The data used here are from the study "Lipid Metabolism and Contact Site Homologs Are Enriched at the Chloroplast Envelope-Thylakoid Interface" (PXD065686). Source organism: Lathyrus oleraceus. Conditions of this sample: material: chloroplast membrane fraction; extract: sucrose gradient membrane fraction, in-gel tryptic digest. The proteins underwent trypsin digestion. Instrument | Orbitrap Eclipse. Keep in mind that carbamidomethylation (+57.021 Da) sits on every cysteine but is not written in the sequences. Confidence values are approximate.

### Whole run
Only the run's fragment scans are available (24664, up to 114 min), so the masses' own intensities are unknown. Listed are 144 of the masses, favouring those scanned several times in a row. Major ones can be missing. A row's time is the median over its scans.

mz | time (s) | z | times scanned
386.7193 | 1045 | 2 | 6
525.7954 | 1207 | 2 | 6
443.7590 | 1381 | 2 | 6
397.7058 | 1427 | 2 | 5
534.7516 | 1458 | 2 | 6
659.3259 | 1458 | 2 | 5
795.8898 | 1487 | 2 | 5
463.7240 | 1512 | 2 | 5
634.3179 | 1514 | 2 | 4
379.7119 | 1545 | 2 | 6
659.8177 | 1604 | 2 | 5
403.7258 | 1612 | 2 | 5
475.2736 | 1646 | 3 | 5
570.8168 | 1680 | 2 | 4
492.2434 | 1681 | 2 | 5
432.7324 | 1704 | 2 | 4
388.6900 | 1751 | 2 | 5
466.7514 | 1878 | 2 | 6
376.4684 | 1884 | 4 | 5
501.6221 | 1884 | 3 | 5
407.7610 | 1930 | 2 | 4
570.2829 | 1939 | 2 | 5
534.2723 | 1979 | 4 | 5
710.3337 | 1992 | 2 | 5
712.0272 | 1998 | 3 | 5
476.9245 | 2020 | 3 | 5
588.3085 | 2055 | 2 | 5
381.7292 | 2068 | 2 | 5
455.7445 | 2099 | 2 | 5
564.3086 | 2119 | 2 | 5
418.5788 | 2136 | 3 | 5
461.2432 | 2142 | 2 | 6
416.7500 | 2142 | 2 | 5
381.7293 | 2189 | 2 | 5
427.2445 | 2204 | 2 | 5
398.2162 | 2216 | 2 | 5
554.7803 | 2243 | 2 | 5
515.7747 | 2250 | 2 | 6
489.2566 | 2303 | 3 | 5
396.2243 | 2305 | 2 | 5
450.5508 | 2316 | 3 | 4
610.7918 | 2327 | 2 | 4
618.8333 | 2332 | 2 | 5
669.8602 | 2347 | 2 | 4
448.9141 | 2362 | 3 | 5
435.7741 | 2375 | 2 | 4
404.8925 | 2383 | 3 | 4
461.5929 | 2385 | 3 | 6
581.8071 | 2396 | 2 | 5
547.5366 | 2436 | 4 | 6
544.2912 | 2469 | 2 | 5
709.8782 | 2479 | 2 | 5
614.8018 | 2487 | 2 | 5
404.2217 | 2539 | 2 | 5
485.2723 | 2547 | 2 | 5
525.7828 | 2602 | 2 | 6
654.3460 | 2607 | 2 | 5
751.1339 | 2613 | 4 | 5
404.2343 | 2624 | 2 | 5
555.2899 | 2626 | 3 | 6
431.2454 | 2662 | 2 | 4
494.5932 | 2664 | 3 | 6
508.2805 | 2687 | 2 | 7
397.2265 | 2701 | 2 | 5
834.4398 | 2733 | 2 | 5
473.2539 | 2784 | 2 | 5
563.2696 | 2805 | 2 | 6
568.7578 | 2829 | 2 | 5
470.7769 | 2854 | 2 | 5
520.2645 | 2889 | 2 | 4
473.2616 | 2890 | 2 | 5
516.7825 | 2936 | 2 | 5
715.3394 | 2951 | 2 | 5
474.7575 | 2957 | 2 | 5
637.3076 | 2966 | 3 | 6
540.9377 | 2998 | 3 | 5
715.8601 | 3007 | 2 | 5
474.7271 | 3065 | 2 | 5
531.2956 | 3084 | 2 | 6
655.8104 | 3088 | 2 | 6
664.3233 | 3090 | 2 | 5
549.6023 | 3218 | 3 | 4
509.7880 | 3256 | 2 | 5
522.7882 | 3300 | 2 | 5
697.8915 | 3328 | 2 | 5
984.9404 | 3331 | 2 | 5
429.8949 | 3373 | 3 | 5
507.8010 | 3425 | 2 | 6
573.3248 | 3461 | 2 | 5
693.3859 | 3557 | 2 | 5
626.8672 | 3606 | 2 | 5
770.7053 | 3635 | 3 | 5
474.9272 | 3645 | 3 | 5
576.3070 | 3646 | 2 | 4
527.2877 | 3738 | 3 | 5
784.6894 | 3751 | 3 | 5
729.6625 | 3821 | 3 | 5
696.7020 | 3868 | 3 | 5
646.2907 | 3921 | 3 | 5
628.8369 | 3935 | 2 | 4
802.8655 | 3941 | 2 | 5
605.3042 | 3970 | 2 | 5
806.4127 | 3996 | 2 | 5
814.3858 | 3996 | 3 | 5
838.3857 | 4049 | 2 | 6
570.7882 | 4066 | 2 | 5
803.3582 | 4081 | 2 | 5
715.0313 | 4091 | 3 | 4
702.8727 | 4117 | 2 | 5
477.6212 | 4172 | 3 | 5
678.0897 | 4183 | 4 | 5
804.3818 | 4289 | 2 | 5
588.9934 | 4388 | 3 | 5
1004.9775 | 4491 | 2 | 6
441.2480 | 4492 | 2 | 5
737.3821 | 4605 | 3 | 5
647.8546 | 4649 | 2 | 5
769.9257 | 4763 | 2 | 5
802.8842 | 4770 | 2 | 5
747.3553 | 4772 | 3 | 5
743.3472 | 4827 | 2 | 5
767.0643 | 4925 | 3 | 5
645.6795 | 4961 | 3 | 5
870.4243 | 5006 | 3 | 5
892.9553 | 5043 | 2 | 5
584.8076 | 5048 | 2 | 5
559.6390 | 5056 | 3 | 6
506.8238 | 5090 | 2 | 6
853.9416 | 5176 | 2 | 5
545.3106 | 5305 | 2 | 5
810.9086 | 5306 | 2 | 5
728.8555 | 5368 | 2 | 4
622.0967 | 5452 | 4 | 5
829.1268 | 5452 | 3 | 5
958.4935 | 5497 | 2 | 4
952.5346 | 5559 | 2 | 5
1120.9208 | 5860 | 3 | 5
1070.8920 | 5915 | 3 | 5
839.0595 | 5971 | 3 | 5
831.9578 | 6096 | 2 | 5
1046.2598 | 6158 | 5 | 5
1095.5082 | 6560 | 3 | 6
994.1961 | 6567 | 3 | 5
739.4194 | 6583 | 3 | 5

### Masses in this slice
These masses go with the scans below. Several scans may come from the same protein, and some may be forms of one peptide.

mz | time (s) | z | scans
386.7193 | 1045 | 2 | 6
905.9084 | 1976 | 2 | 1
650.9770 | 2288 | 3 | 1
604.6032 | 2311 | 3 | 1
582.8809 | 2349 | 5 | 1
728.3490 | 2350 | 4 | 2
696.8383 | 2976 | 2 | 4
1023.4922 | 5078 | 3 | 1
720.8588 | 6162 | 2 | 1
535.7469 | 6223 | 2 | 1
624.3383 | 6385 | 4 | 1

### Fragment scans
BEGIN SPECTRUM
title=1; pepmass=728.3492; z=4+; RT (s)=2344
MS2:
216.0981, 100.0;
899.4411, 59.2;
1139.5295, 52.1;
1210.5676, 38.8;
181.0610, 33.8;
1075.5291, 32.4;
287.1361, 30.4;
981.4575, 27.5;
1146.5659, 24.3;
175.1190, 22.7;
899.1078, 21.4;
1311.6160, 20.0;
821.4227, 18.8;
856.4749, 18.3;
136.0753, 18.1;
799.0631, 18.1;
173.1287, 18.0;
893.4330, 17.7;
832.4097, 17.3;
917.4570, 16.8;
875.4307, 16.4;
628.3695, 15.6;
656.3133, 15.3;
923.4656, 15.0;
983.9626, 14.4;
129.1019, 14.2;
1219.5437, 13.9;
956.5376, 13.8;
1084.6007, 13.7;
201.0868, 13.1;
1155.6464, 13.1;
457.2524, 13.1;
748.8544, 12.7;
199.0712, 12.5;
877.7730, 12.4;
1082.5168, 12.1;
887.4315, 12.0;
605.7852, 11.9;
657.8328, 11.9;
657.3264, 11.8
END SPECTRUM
Interpretation: SQAETGEIKGHYLNATAGTCEEM[+15.9949]LKR, fairly high, 90%
From: Ribulose bisphosphate carboxylase large chain (rbcL, P04717)
What each peak is: 175.1190 = y1, 821.4227 = y6, 981.4575 = y7, 1082.5168 = y8, 1139.5295 = y9, 1210.5676 = y10, 605.7852 = y10^2, 1311.6160 = y11, 656.3133 = y11^2, 748.8544 = y13^2, 983.9626 = y17^2, 832.4097 = y22^3, 875.4307 = y23^3, 899.1078 = y24^3, 216.0981 = b2, 287.1361 = b3, 917.4570 = y7-64, 1075.5291 = y9-64, 1146.5659 = y10-64, 199.0712 = b2-17, 201.0868 = internal AE, 136.0753 = imm. Y, 899.4411 = y24^3 iso1

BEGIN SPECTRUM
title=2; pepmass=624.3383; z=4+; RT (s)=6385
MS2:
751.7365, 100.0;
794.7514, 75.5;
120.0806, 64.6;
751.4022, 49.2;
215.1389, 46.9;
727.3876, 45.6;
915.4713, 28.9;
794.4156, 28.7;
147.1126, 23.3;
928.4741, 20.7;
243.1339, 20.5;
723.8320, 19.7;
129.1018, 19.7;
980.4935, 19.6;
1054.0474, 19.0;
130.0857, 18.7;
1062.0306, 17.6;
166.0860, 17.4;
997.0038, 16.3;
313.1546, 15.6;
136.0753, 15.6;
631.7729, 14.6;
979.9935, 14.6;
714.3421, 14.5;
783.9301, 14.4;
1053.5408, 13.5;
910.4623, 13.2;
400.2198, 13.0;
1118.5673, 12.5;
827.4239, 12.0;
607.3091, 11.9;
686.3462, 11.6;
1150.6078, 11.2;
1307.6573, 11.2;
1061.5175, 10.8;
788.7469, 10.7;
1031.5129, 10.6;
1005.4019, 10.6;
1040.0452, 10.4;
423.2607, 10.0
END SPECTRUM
Interpretation: LEGEREITLGFVDLLRDDYIK, fairly high, 90%
From: Ribulose bisphosphate carboxylase large chain (rbcL, P04717)
What each peak is: 147.1126 = y1, 423.2607 = y3, 1150.6078 = y9, 727.3876 = y12^2, 783.9301 = y13^2, 751.4022 = y19^3, 794.4156 = y20^3, 243.1339 = b2, 714.3421 = b6, 827.4239 = b7, 928.4741 = b8, 129.1018 = y1-18, 130.0857 = y1-17, 910.4623 = b8-18, 215.1389 = a2, 686.3462 = a6, 120.0806 = imm. F, 136.0753 = imm. Y, 751.7365 = y19^3 iso1, 794.7514 = y20^3 iso1

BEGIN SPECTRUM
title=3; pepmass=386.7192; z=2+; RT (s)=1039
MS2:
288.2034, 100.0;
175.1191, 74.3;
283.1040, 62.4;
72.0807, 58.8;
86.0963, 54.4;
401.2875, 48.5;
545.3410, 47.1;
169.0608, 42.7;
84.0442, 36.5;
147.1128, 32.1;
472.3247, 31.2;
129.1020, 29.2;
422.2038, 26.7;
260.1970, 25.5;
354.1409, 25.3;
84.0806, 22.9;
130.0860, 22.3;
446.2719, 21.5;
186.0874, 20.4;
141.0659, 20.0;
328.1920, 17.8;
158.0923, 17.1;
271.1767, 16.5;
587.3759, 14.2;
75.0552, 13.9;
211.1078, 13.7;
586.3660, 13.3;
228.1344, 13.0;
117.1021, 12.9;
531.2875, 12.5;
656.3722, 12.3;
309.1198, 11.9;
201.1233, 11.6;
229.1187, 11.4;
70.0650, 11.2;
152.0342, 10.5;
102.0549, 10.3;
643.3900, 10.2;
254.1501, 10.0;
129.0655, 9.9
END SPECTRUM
Interpretation: EGNAIIR, high, 99%
From: Ribulose bisphosphate carboxylase large chain (rbcL, P04717)
What each peak is: 175.1191 = y1, 288.2034 = y2, 401.2875 = y3, 472.3247 = y4, 586.3660 = y5, 643.3900 = y6, 158.0923 = y1-17, 271.1767 = y2-17, 169.0608 = b2-18, 283.1040 = b3-18, 354.1409 = b4-18, 102.0549 = a1, 186.0874 = internal NA, 84.0442 = imm. E-18, 86.0963 = imm. L/I

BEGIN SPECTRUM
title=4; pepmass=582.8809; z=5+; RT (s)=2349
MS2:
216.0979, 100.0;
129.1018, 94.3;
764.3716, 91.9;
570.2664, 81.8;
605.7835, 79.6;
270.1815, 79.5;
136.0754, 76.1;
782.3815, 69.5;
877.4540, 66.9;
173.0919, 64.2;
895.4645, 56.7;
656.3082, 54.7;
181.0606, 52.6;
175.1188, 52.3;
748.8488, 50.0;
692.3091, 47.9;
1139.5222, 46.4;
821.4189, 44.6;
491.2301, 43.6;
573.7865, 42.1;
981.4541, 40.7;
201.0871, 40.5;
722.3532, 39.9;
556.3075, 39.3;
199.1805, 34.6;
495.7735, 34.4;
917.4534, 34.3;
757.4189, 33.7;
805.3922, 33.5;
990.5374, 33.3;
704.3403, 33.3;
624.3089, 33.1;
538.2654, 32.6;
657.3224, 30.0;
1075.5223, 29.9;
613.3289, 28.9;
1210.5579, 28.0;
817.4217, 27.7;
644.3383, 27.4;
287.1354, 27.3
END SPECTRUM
The same neutral mass as scan 1, at another charge and at about the same time. Shared peaks include that scan's y1, y6, y7, y9, y10, y10^2, y11^2 and y13^2.
Interpretation: SQAETGEIKGHYLNATAGTCEEM[+15.9949]LKR, fairly high, 90%
From: Ribulose bisphosphate carboxylase large chain (rbcL, P04717)
What each peak is: 175.1188 = y1, 821.4189 = y6, 981.4541 = y7, 491.2301 = y7^2, 1139.5222 = y9, 570.2664 = y9^2, 1210.5579 = y10, 605.7835 = y10^2, 656.3082 = y11^2, 748.8488 = y13^2, 805.3922 = y14^2, 216.0979 = b2, 287.1354 = b3, 757.4189 = y6-64, 917.4534 = y7-64, 1075.5223 = y9-64, 538.2654 = y9-64^2, 573.7865 = y10-64^2, 624.3089 = y11-64^2, 136.0754 = imm. Y

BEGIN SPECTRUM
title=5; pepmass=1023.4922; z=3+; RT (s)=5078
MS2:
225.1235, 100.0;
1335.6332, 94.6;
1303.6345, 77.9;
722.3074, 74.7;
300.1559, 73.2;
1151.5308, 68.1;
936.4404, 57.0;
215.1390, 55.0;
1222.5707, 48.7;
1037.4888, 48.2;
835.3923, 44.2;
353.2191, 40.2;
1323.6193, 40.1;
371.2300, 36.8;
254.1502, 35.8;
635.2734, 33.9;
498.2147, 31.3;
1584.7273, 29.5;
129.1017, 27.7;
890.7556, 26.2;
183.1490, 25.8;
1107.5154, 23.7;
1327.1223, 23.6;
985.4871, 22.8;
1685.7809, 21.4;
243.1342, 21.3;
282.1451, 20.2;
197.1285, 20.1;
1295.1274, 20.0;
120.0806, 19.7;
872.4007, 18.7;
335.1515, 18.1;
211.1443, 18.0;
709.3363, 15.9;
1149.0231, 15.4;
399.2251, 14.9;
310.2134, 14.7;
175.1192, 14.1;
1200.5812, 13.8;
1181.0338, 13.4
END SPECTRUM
Interpretation: ELGVPIVM[+15.9949]HDYLTGGFTANTTLSHYCR, high, 99%
From: Ribulose bisphosphate carboxylase large chain (rbcL, P04717)
What each peak is: 175.1192 = y1, 335.1515 = y2, 498.2147 = y3, 635.2734 = y4, 722.3074 = y5, 835.3923 = y6, 936.4404 = y7, 1037.4888 = y8, 1151.5308 = y9, 1222.5707 = y10, 1323.6193 = y11, 1584.7273 = y14, 1685.7809 = y15, 1107.5154 = y19^2, 1181.0338 = y20^2, 1335.6332 = y23^2, 243.1342 = b2, 300.1559 = b3, 399.2251 = b4, 1149.0231 = y20-64^2, 1303.6345 = y23-64^2, 1327.1223 = y23-17^2, 225.1235 = b2-18, 282.1451 = b3-18, 215.1390 = a2, 371.2300 = a4, 183.1490 = internal PI-28, 197.1285 = internal VP, 211.1443 = internal PI, 254.1502 = internal GVP, 310.2134 = internal VPI, 709.3363 = internal PIVM[+15.9949]HD, 120.0806 = imm. F

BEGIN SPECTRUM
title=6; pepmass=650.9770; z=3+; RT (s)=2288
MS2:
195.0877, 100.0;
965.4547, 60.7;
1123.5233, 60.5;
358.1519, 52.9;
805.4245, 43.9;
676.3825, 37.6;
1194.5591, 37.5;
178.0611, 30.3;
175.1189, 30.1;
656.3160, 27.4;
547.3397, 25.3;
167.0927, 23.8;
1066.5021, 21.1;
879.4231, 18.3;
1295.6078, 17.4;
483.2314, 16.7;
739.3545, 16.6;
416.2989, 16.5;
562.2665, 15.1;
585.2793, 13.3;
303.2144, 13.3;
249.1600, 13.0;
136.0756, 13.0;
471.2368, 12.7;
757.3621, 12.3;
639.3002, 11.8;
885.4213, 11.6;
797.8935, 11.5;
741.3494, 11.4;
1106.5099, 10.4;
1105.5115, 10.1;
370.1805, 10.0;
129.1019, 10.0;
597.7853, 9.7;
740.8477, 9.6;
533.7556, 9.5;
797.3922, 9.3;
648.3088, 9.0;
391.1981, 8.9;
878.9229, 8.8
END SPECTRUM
Interpretation: GHYLNATAGTCEEMLKR, high, 99%
From: Ribulose bisphosphate carboxylase large chain (rbcL, P04717)
What each peak is: 175.1189 = y1, 303.2144 = y2, 416.2989 = y3, 547.3397 = y4, 676.3825 = y5, 805.4245 = y6, 965.4547 = y7, 483.2314 = y7^2, 1066.5021 = y8, 533.7556 = y8^2, 1123.5233 = y9, 562.2665 = y9^2, 1194.5591 = y10, 597.7853 = y10^2, 1295.6078 = y11, 648.3088 = y11^2, 740.8477 = y13^2, 797.3922 = y14^2, 878.9229 = y15^2, 195.0877 = b2, 358.1519 = b3, 471.2368 = b4, 585.2793 = b5, 656.3160 = b6, 757.3621 = b7, 885.4213 = b9, 1105.5115 = y9-18, 739.3545 = b7-18, 370.1805 = b7-18^2, 167.0927 = a2, 391.1981 = internal YLN, 136.0756 = imm. Y, 741.3494 = y13^2 iso1, 797.8935 = y14^2 iso1, 879.4231 = y15^2 iso1, 1106.5099 = y9-18 iso1

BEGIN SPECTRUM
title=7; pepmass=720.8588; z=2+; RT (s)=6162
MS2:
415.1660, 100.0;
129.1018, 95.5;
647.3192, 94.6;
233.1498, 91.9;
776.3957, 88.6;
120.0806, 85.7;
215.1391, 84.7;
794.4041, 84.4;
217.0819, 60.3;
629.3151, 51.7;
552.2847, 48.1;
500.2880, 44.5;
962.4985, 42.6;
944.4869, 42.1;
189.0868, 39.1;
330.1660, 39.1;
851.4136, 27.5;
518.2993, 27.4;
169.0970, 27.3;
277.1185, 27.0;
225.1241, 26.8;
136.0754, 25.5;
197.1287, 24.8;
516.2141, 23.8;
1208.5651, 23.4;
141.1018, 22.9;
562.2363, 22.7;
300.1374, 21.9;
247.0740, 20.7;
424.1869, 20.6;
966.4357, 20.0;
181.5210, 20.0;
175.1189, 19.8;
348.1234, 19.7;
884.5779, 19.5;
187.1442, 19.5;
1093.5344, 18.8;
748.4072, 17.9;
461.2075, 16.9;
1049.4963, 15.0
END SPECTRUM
Interpretation: EIKFEFPAMDTL, fairly high, 90%
From: Ribulose bisphosphate carboxylase large chain (rbcL, P04717)
What each peak is: 233.1498 = y2, 647.3192 = y6, 518.2993 = b4, 794.4041 = b6, 962.4985 = b8, 1093.5344 = b9, 1208.5651 = b10, 330.1660 = y3-18, 461.2075 = y4-18, 225.1241 = b2-18, 500.2880 = b4-18, 776.3957 = b6-18, 944.4869 = b8-18, 215.1391 = a2, 141.1018 = internal PA-28, 169.0970 = internal PA, 189.0868 = internal DT-28, 217.0819 = internal DT, 247.0740 = internal MD, 277.1185 = internal FE, 300.1374 = internal PAM, 348.1234 = internal MDT, 415.1660 = internal PAMD, 424.1869 = internal FEF, 516.2141 = internal PAMDT, 552.2847 = internal KFEF, 120.0806 = imm. F

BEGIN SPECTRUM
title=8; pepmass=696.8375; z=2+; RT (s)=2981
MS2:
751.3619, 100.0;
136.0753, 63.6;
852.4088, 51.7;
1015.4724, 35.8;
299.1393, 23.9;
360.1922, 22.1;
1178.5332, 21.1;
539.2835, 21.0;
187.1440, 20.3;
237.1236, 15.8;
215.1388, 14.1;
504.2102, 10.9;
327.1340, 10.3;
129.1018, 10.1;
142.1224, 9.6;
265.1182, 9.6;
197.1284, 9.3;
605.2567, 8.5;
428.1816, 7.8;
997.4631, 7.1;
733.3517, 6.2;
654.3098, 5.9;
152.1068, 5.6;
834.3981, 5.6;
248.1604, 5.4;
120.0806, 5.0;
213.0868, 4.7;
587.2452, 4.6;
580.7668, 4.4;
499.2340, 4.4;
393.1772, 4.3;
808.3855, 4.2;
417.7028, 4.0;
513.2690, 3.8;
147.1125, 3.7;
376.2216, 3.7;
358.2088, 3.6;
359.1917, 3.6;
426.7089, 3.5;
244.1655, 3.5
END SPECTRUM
Interpretation: LTYYTPDYQTK, high, 99%
From: Ribulose bisphosphate carboxylase large chain (rbcL, P04717)
What each peak is: 147.1125 = y1, 248.1604 = y2, 376.2216 = y3, 539.2835 = y4, 654.3098 = y5, 751.3619 = y6, 852.4088 = y7, 426.7089 = y7^2, 1015.4724 = y8, 1178.5332 = y9, 215.1388 = b2, 129.1018 = y1-18, 358.2088 = y3-18, 359.1917 = y3-17, 733.3517 = y6-18, 834.3981 = y7-18, 417.7028 = y7-18^2, 997.4631 = y8-18, 499.2340 = y8-18^2, 580.7668 = y9-18^2, 197.1284 = b2-18, 360.1922 = b3-18, 187.1440 = a2, 213.0868 = internal PD, 237.1236 = internal TY-28, 265.1182 = internal TY, 299.1393 = internal YY-28, 327.1340 = internal YY, 393.1772 = internal YQT, 428.1816 = internal TYY, 504.2102 = internal PDYQ, 605.2567 = internal PDYQT, 136.0753 = imm. Y

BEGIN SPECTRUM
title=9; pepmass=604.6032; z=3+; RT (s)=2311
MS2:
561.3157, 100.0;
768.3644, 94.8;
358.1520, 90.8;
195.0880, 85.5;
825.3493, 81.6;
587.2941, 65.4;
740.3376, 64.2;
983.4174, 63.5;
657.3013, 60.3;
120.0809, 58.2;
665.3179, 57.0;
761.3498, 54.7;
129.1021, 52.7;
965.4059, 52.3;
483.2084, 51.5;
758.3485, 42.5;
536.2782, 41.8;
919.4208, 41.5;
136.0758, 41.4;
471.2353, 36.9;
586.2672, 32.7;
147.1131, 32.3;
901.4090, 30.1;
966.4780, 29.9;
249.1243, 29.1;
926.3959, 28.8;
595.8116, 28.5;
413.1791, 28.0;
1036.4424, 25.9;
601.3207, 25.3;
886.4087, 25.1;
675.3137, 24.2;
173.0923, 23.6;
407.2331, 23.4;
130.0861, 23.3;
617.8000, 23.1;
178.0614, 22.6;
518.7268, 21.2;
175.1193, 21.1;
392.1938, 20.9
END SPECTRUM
Compared with scan 6, this peptide measures about 139.12 Da lighter. Shared peaks include scan 6's b2, b3 and b4.
Interpretation: GHYLN[+0.9840]ATAGTCEEM[+15.9949]LK, high, 98%
From: Ribulose bisphosphate carboxylase large chain (rbcL, P04717)
What each peak is: 147.1131 = y1, 407.2331 = y3, 536.2782 = y4, 665.3179 = y5, 825.3493 = y6, 413.1791 = y6^2, 926.3959 = y7, 983.4174 = y8, 195.0880 = b2, 358.1520 = b3, 471.2353 = b4, 586.2672 = b5, 657.3013 = b6, 758.3485 = b7, 886.4087 = b9, 129.1021 = y1-18, 130.0861 = y1-17, 601.3207 = y5-64, 761.3498 = y6-64, 919.4208 = y8-64, 965.4059 = y8-18, 483.2084 = y8-18^2, 1036.4424 = y9-18, 518.7268 = y9-18^2, 740.3376 = b7-18, 173.0923 = internal AT, 136.0758 = imm. Y

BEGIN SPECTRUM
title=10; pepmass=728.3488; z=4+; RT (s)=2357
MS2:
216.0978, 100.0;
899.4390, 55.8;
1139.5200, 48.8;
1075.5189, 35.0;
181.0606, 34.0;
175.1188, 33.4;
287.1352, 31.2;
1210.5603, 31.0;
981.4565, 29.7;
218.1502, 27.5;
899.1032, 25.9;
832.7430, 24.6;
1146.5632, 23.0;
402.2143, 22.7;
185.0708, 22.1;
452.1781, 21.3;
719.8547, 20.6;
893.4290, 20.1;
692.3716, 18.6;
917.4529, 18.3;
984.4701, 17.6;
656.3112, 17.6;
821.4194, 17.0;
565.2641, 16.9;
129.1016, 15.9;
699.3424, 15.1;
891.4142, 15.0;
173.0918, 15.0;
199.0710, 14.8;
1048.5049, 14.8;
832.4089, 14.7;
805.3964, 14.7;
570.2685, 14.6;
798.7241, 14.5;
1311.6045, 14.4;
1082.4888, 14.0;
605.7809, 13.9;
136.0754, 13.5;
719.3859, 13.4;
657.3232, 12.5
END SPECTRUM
Same precursor as scan 1 and at about the same time. Recurring here: scan 1's y7, y9, y10, y10^2, y11, y11^2, y22^3 and y24^3.
Interpretation: SQAETGEIKGHYLNATAGTCEEM[+15.9949]LKR, high, 99%
From: Ribulose bisphosphate carboxylase large chain (rbcL, P04717)
What each peak is: 175.1188 = y1, 692.3716 = y5, 821.4194 = y6, 981.4565 = y7, 1082.4888 = y8, 1139.5200 = y9, 570.2685 = y9^2, 1210.5603 = y10, 605.7809 = y10^2, 1311.6045 = y11, 656.3112 = y11^2, 805.3964 = y14^2, 798.7241 = y21^3, 832.4089 = y22^3, 899.1032 = y24^3, 216.0978 = b2, 287.1352 = b3, 402.2143 = y6-18^2, 917.4529 = y7-64, 1075.5189 = y9-64, 1146.5632 = y10-64, 199.0710 = b2-17, 984.4701 = b10-17, 699.3424 = b13-17^2, 173.0918 = internal AT, 136.0754 = imm. Y, 832.7430 = y22^3 iso1, 899.4390 = y24^3 iso1

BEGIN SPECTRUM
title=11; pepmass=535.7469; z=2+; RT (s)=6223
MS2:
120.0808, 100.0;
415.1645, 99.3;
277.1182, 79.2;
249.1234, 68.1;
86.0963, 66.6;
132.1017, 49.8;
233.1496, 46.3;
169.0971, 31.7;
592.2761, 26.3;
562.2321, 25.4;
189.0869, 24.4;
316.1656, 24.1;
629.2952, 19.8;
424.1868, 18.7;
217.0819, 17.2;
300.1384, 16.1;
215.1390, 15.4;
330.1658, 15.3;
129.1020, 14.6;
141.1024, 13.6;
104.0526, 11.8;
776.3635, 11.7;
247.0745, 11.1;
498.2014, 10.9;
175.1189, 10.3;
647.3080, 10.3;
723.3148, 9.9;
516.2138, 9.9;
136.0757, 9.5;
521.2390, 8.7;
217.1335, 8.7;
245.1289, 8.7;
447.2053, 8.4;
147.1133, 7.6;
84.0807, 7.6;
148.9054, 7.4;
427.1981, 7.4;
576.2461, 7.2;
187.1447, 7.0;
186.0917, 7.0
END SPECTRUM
Compared with scan 7, the neutral mass is about 370.22 Da lighter. Recurring here: that scan's y2 and y6. Shifted by that mass: that scan's b6 to 424.1868 (b3 here), b8 to 592.2761 (b5 here), b9 to 723.3148 (b6 here).
Interpretation: FEFPAMDTL, high, 99%
From: Ribulose bisphosphate carboxylase large chain (rbcL, P04717)
What each peak is: 132.1017 = y1, 233.1496 = y2, 647.3080 = y6, 277.1182 = b2, 424.1868 = b3, 521.2390 = b4, 592.2761 = b5, 723.3148 = b6, 215.1390 = y2-18, 330.1658 = y3-18, 629.2952 = y6-18, 776.3635 = y7-18, 249.1234 = a2, 141.1024 = internal PA-28, 169.0971 = internal PA, 189.0869 = internal DT-28, 217.0819 = internal DT, 217.1335 = internal FP-28, 245.1289 = internal FP, 247.0745 = internal MD, 300.1384 = internal PAM, 316.1656 = internal FPA, 415.1645 = internal PAMD, 447.2053 = internal FPAM, 516.2138 = internal PAMDT, 86.0963 = imm. L/I, 104.0526 = imm. M, 120.0808 = imm. F

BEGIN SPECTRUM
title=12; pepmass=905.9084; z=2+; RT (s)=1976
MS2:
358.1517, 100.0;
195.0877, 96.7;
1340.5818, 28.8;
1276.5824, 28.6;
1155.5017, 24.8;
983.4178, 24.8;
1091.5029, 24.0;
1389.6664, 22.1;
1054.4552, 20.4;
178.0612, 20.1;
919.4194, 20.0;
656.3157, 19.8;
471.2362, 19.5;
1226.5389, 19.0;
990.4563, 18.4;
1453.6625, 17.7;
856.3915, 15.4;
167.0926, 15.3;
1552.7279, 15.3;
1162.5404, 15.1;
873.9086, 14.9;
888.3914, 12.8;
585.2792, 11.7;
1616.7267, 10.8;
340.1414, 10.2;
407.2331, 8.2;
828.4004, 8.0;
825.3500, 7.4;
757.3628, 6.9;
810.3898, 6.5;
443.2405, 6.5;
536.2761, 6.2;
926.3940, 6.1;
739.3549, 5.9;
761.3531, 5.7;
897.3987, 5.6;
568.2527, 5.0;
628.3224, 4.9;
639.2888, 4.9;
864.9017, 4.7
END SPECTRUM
Compared with scan 9, the neutral mass is about 0.99 Da lighter. Recurring here: that scan's b2, b3, b4, y3, y4, y6, y7 and y8. Moved by the same mass: scan 9's b5 to 585.2792, b6 to 656.3157, b7 to 757.3628.
Interpretation: GHYLNATAGTCEEM[+15.9949]LK, high, 99%
From: Ribulose bisphosphate carboxylase large chain (rbcL, P04717)
What each peak is: 407.2331 = y3, 536.2761 = y4, 825.3500 = y6, 926.3940 = y7, 983.4178 = y8, 1054.4552 = y9, 1155.5017 = y10, 1226.5389 = y11, 1340.5818 = y12, 1453.6625 = y13, 1616.7267 = y14, 195.0877 = b2, 358.1517 = b3, 471.2362 = b4, 585.2792 = b5, 656.3157 = b6, 757.3628 = b7, 828.4004 = b8, 761.3531 = y6-64, 919.4194 = y8-64, 990.4563 = y9-64, 1091.5029 = y10-64, 1162.5404 = y11-64, 1276.5824 = y12-64, 1389.6664 = y13-64, 1552.7279 = y14-64, 340.1414 = b3-18, 568.2527 = b5-17, 639.2888 = b6-17, 739.3549 = b7-18, 810.3898 = b8-18, 167.0926 = a2, 443.2405 = a4, 628.3224 = a6, 873.9086 = precursor-64^2, 897.3987 = precursor-17^2

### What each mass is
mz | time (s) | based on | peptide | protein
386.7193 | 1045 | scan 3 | EGNAIIR | rbcL
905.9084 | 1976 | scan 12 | GHYLNATAGTCEEM[+15.9949]LK | rbcL
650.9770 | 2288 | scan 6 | GHYLNATAGTCEEMLKR | rbcL
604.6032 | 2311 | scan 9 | GHYLN[+0.9840]ATAGTCEEM[+15.9949]LK | rbcL
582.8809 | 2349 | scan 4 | SQAETGEIKGHYLNATAGTCEEM[+15.9949]LKR | rbcL
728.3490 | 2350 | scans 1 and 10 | SQAETGEIKGHYLNATAGTCEEM[+15.9949]LKR | rbcL
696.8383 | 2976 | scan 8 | LTYYTPDYQTK | rbcL
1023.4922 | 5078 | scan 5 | ELGVPIVM[+15.9949]HDYLTGGFTANTTLSHYCR | rbcL
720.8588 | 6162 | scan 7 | EIKFEFPAMDTL | rbcL
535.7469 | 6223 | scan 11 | FEFPAMDTL | rbcL
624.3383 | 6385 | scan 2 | LEGEREITLGFVDLLRDDYIK | rbcL

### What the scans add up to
- Scans 1, 2, 3, 4, 5, 6, 7, 8, 9, 10, 11 and 12: 9 peptides of Ribulose bisphosphate carboxylase large chain (rbcL, P04717). These scans cover residues 22-32, 228-253, 259-285, 335-355, 440-446 and 464-475 of its 475 residues.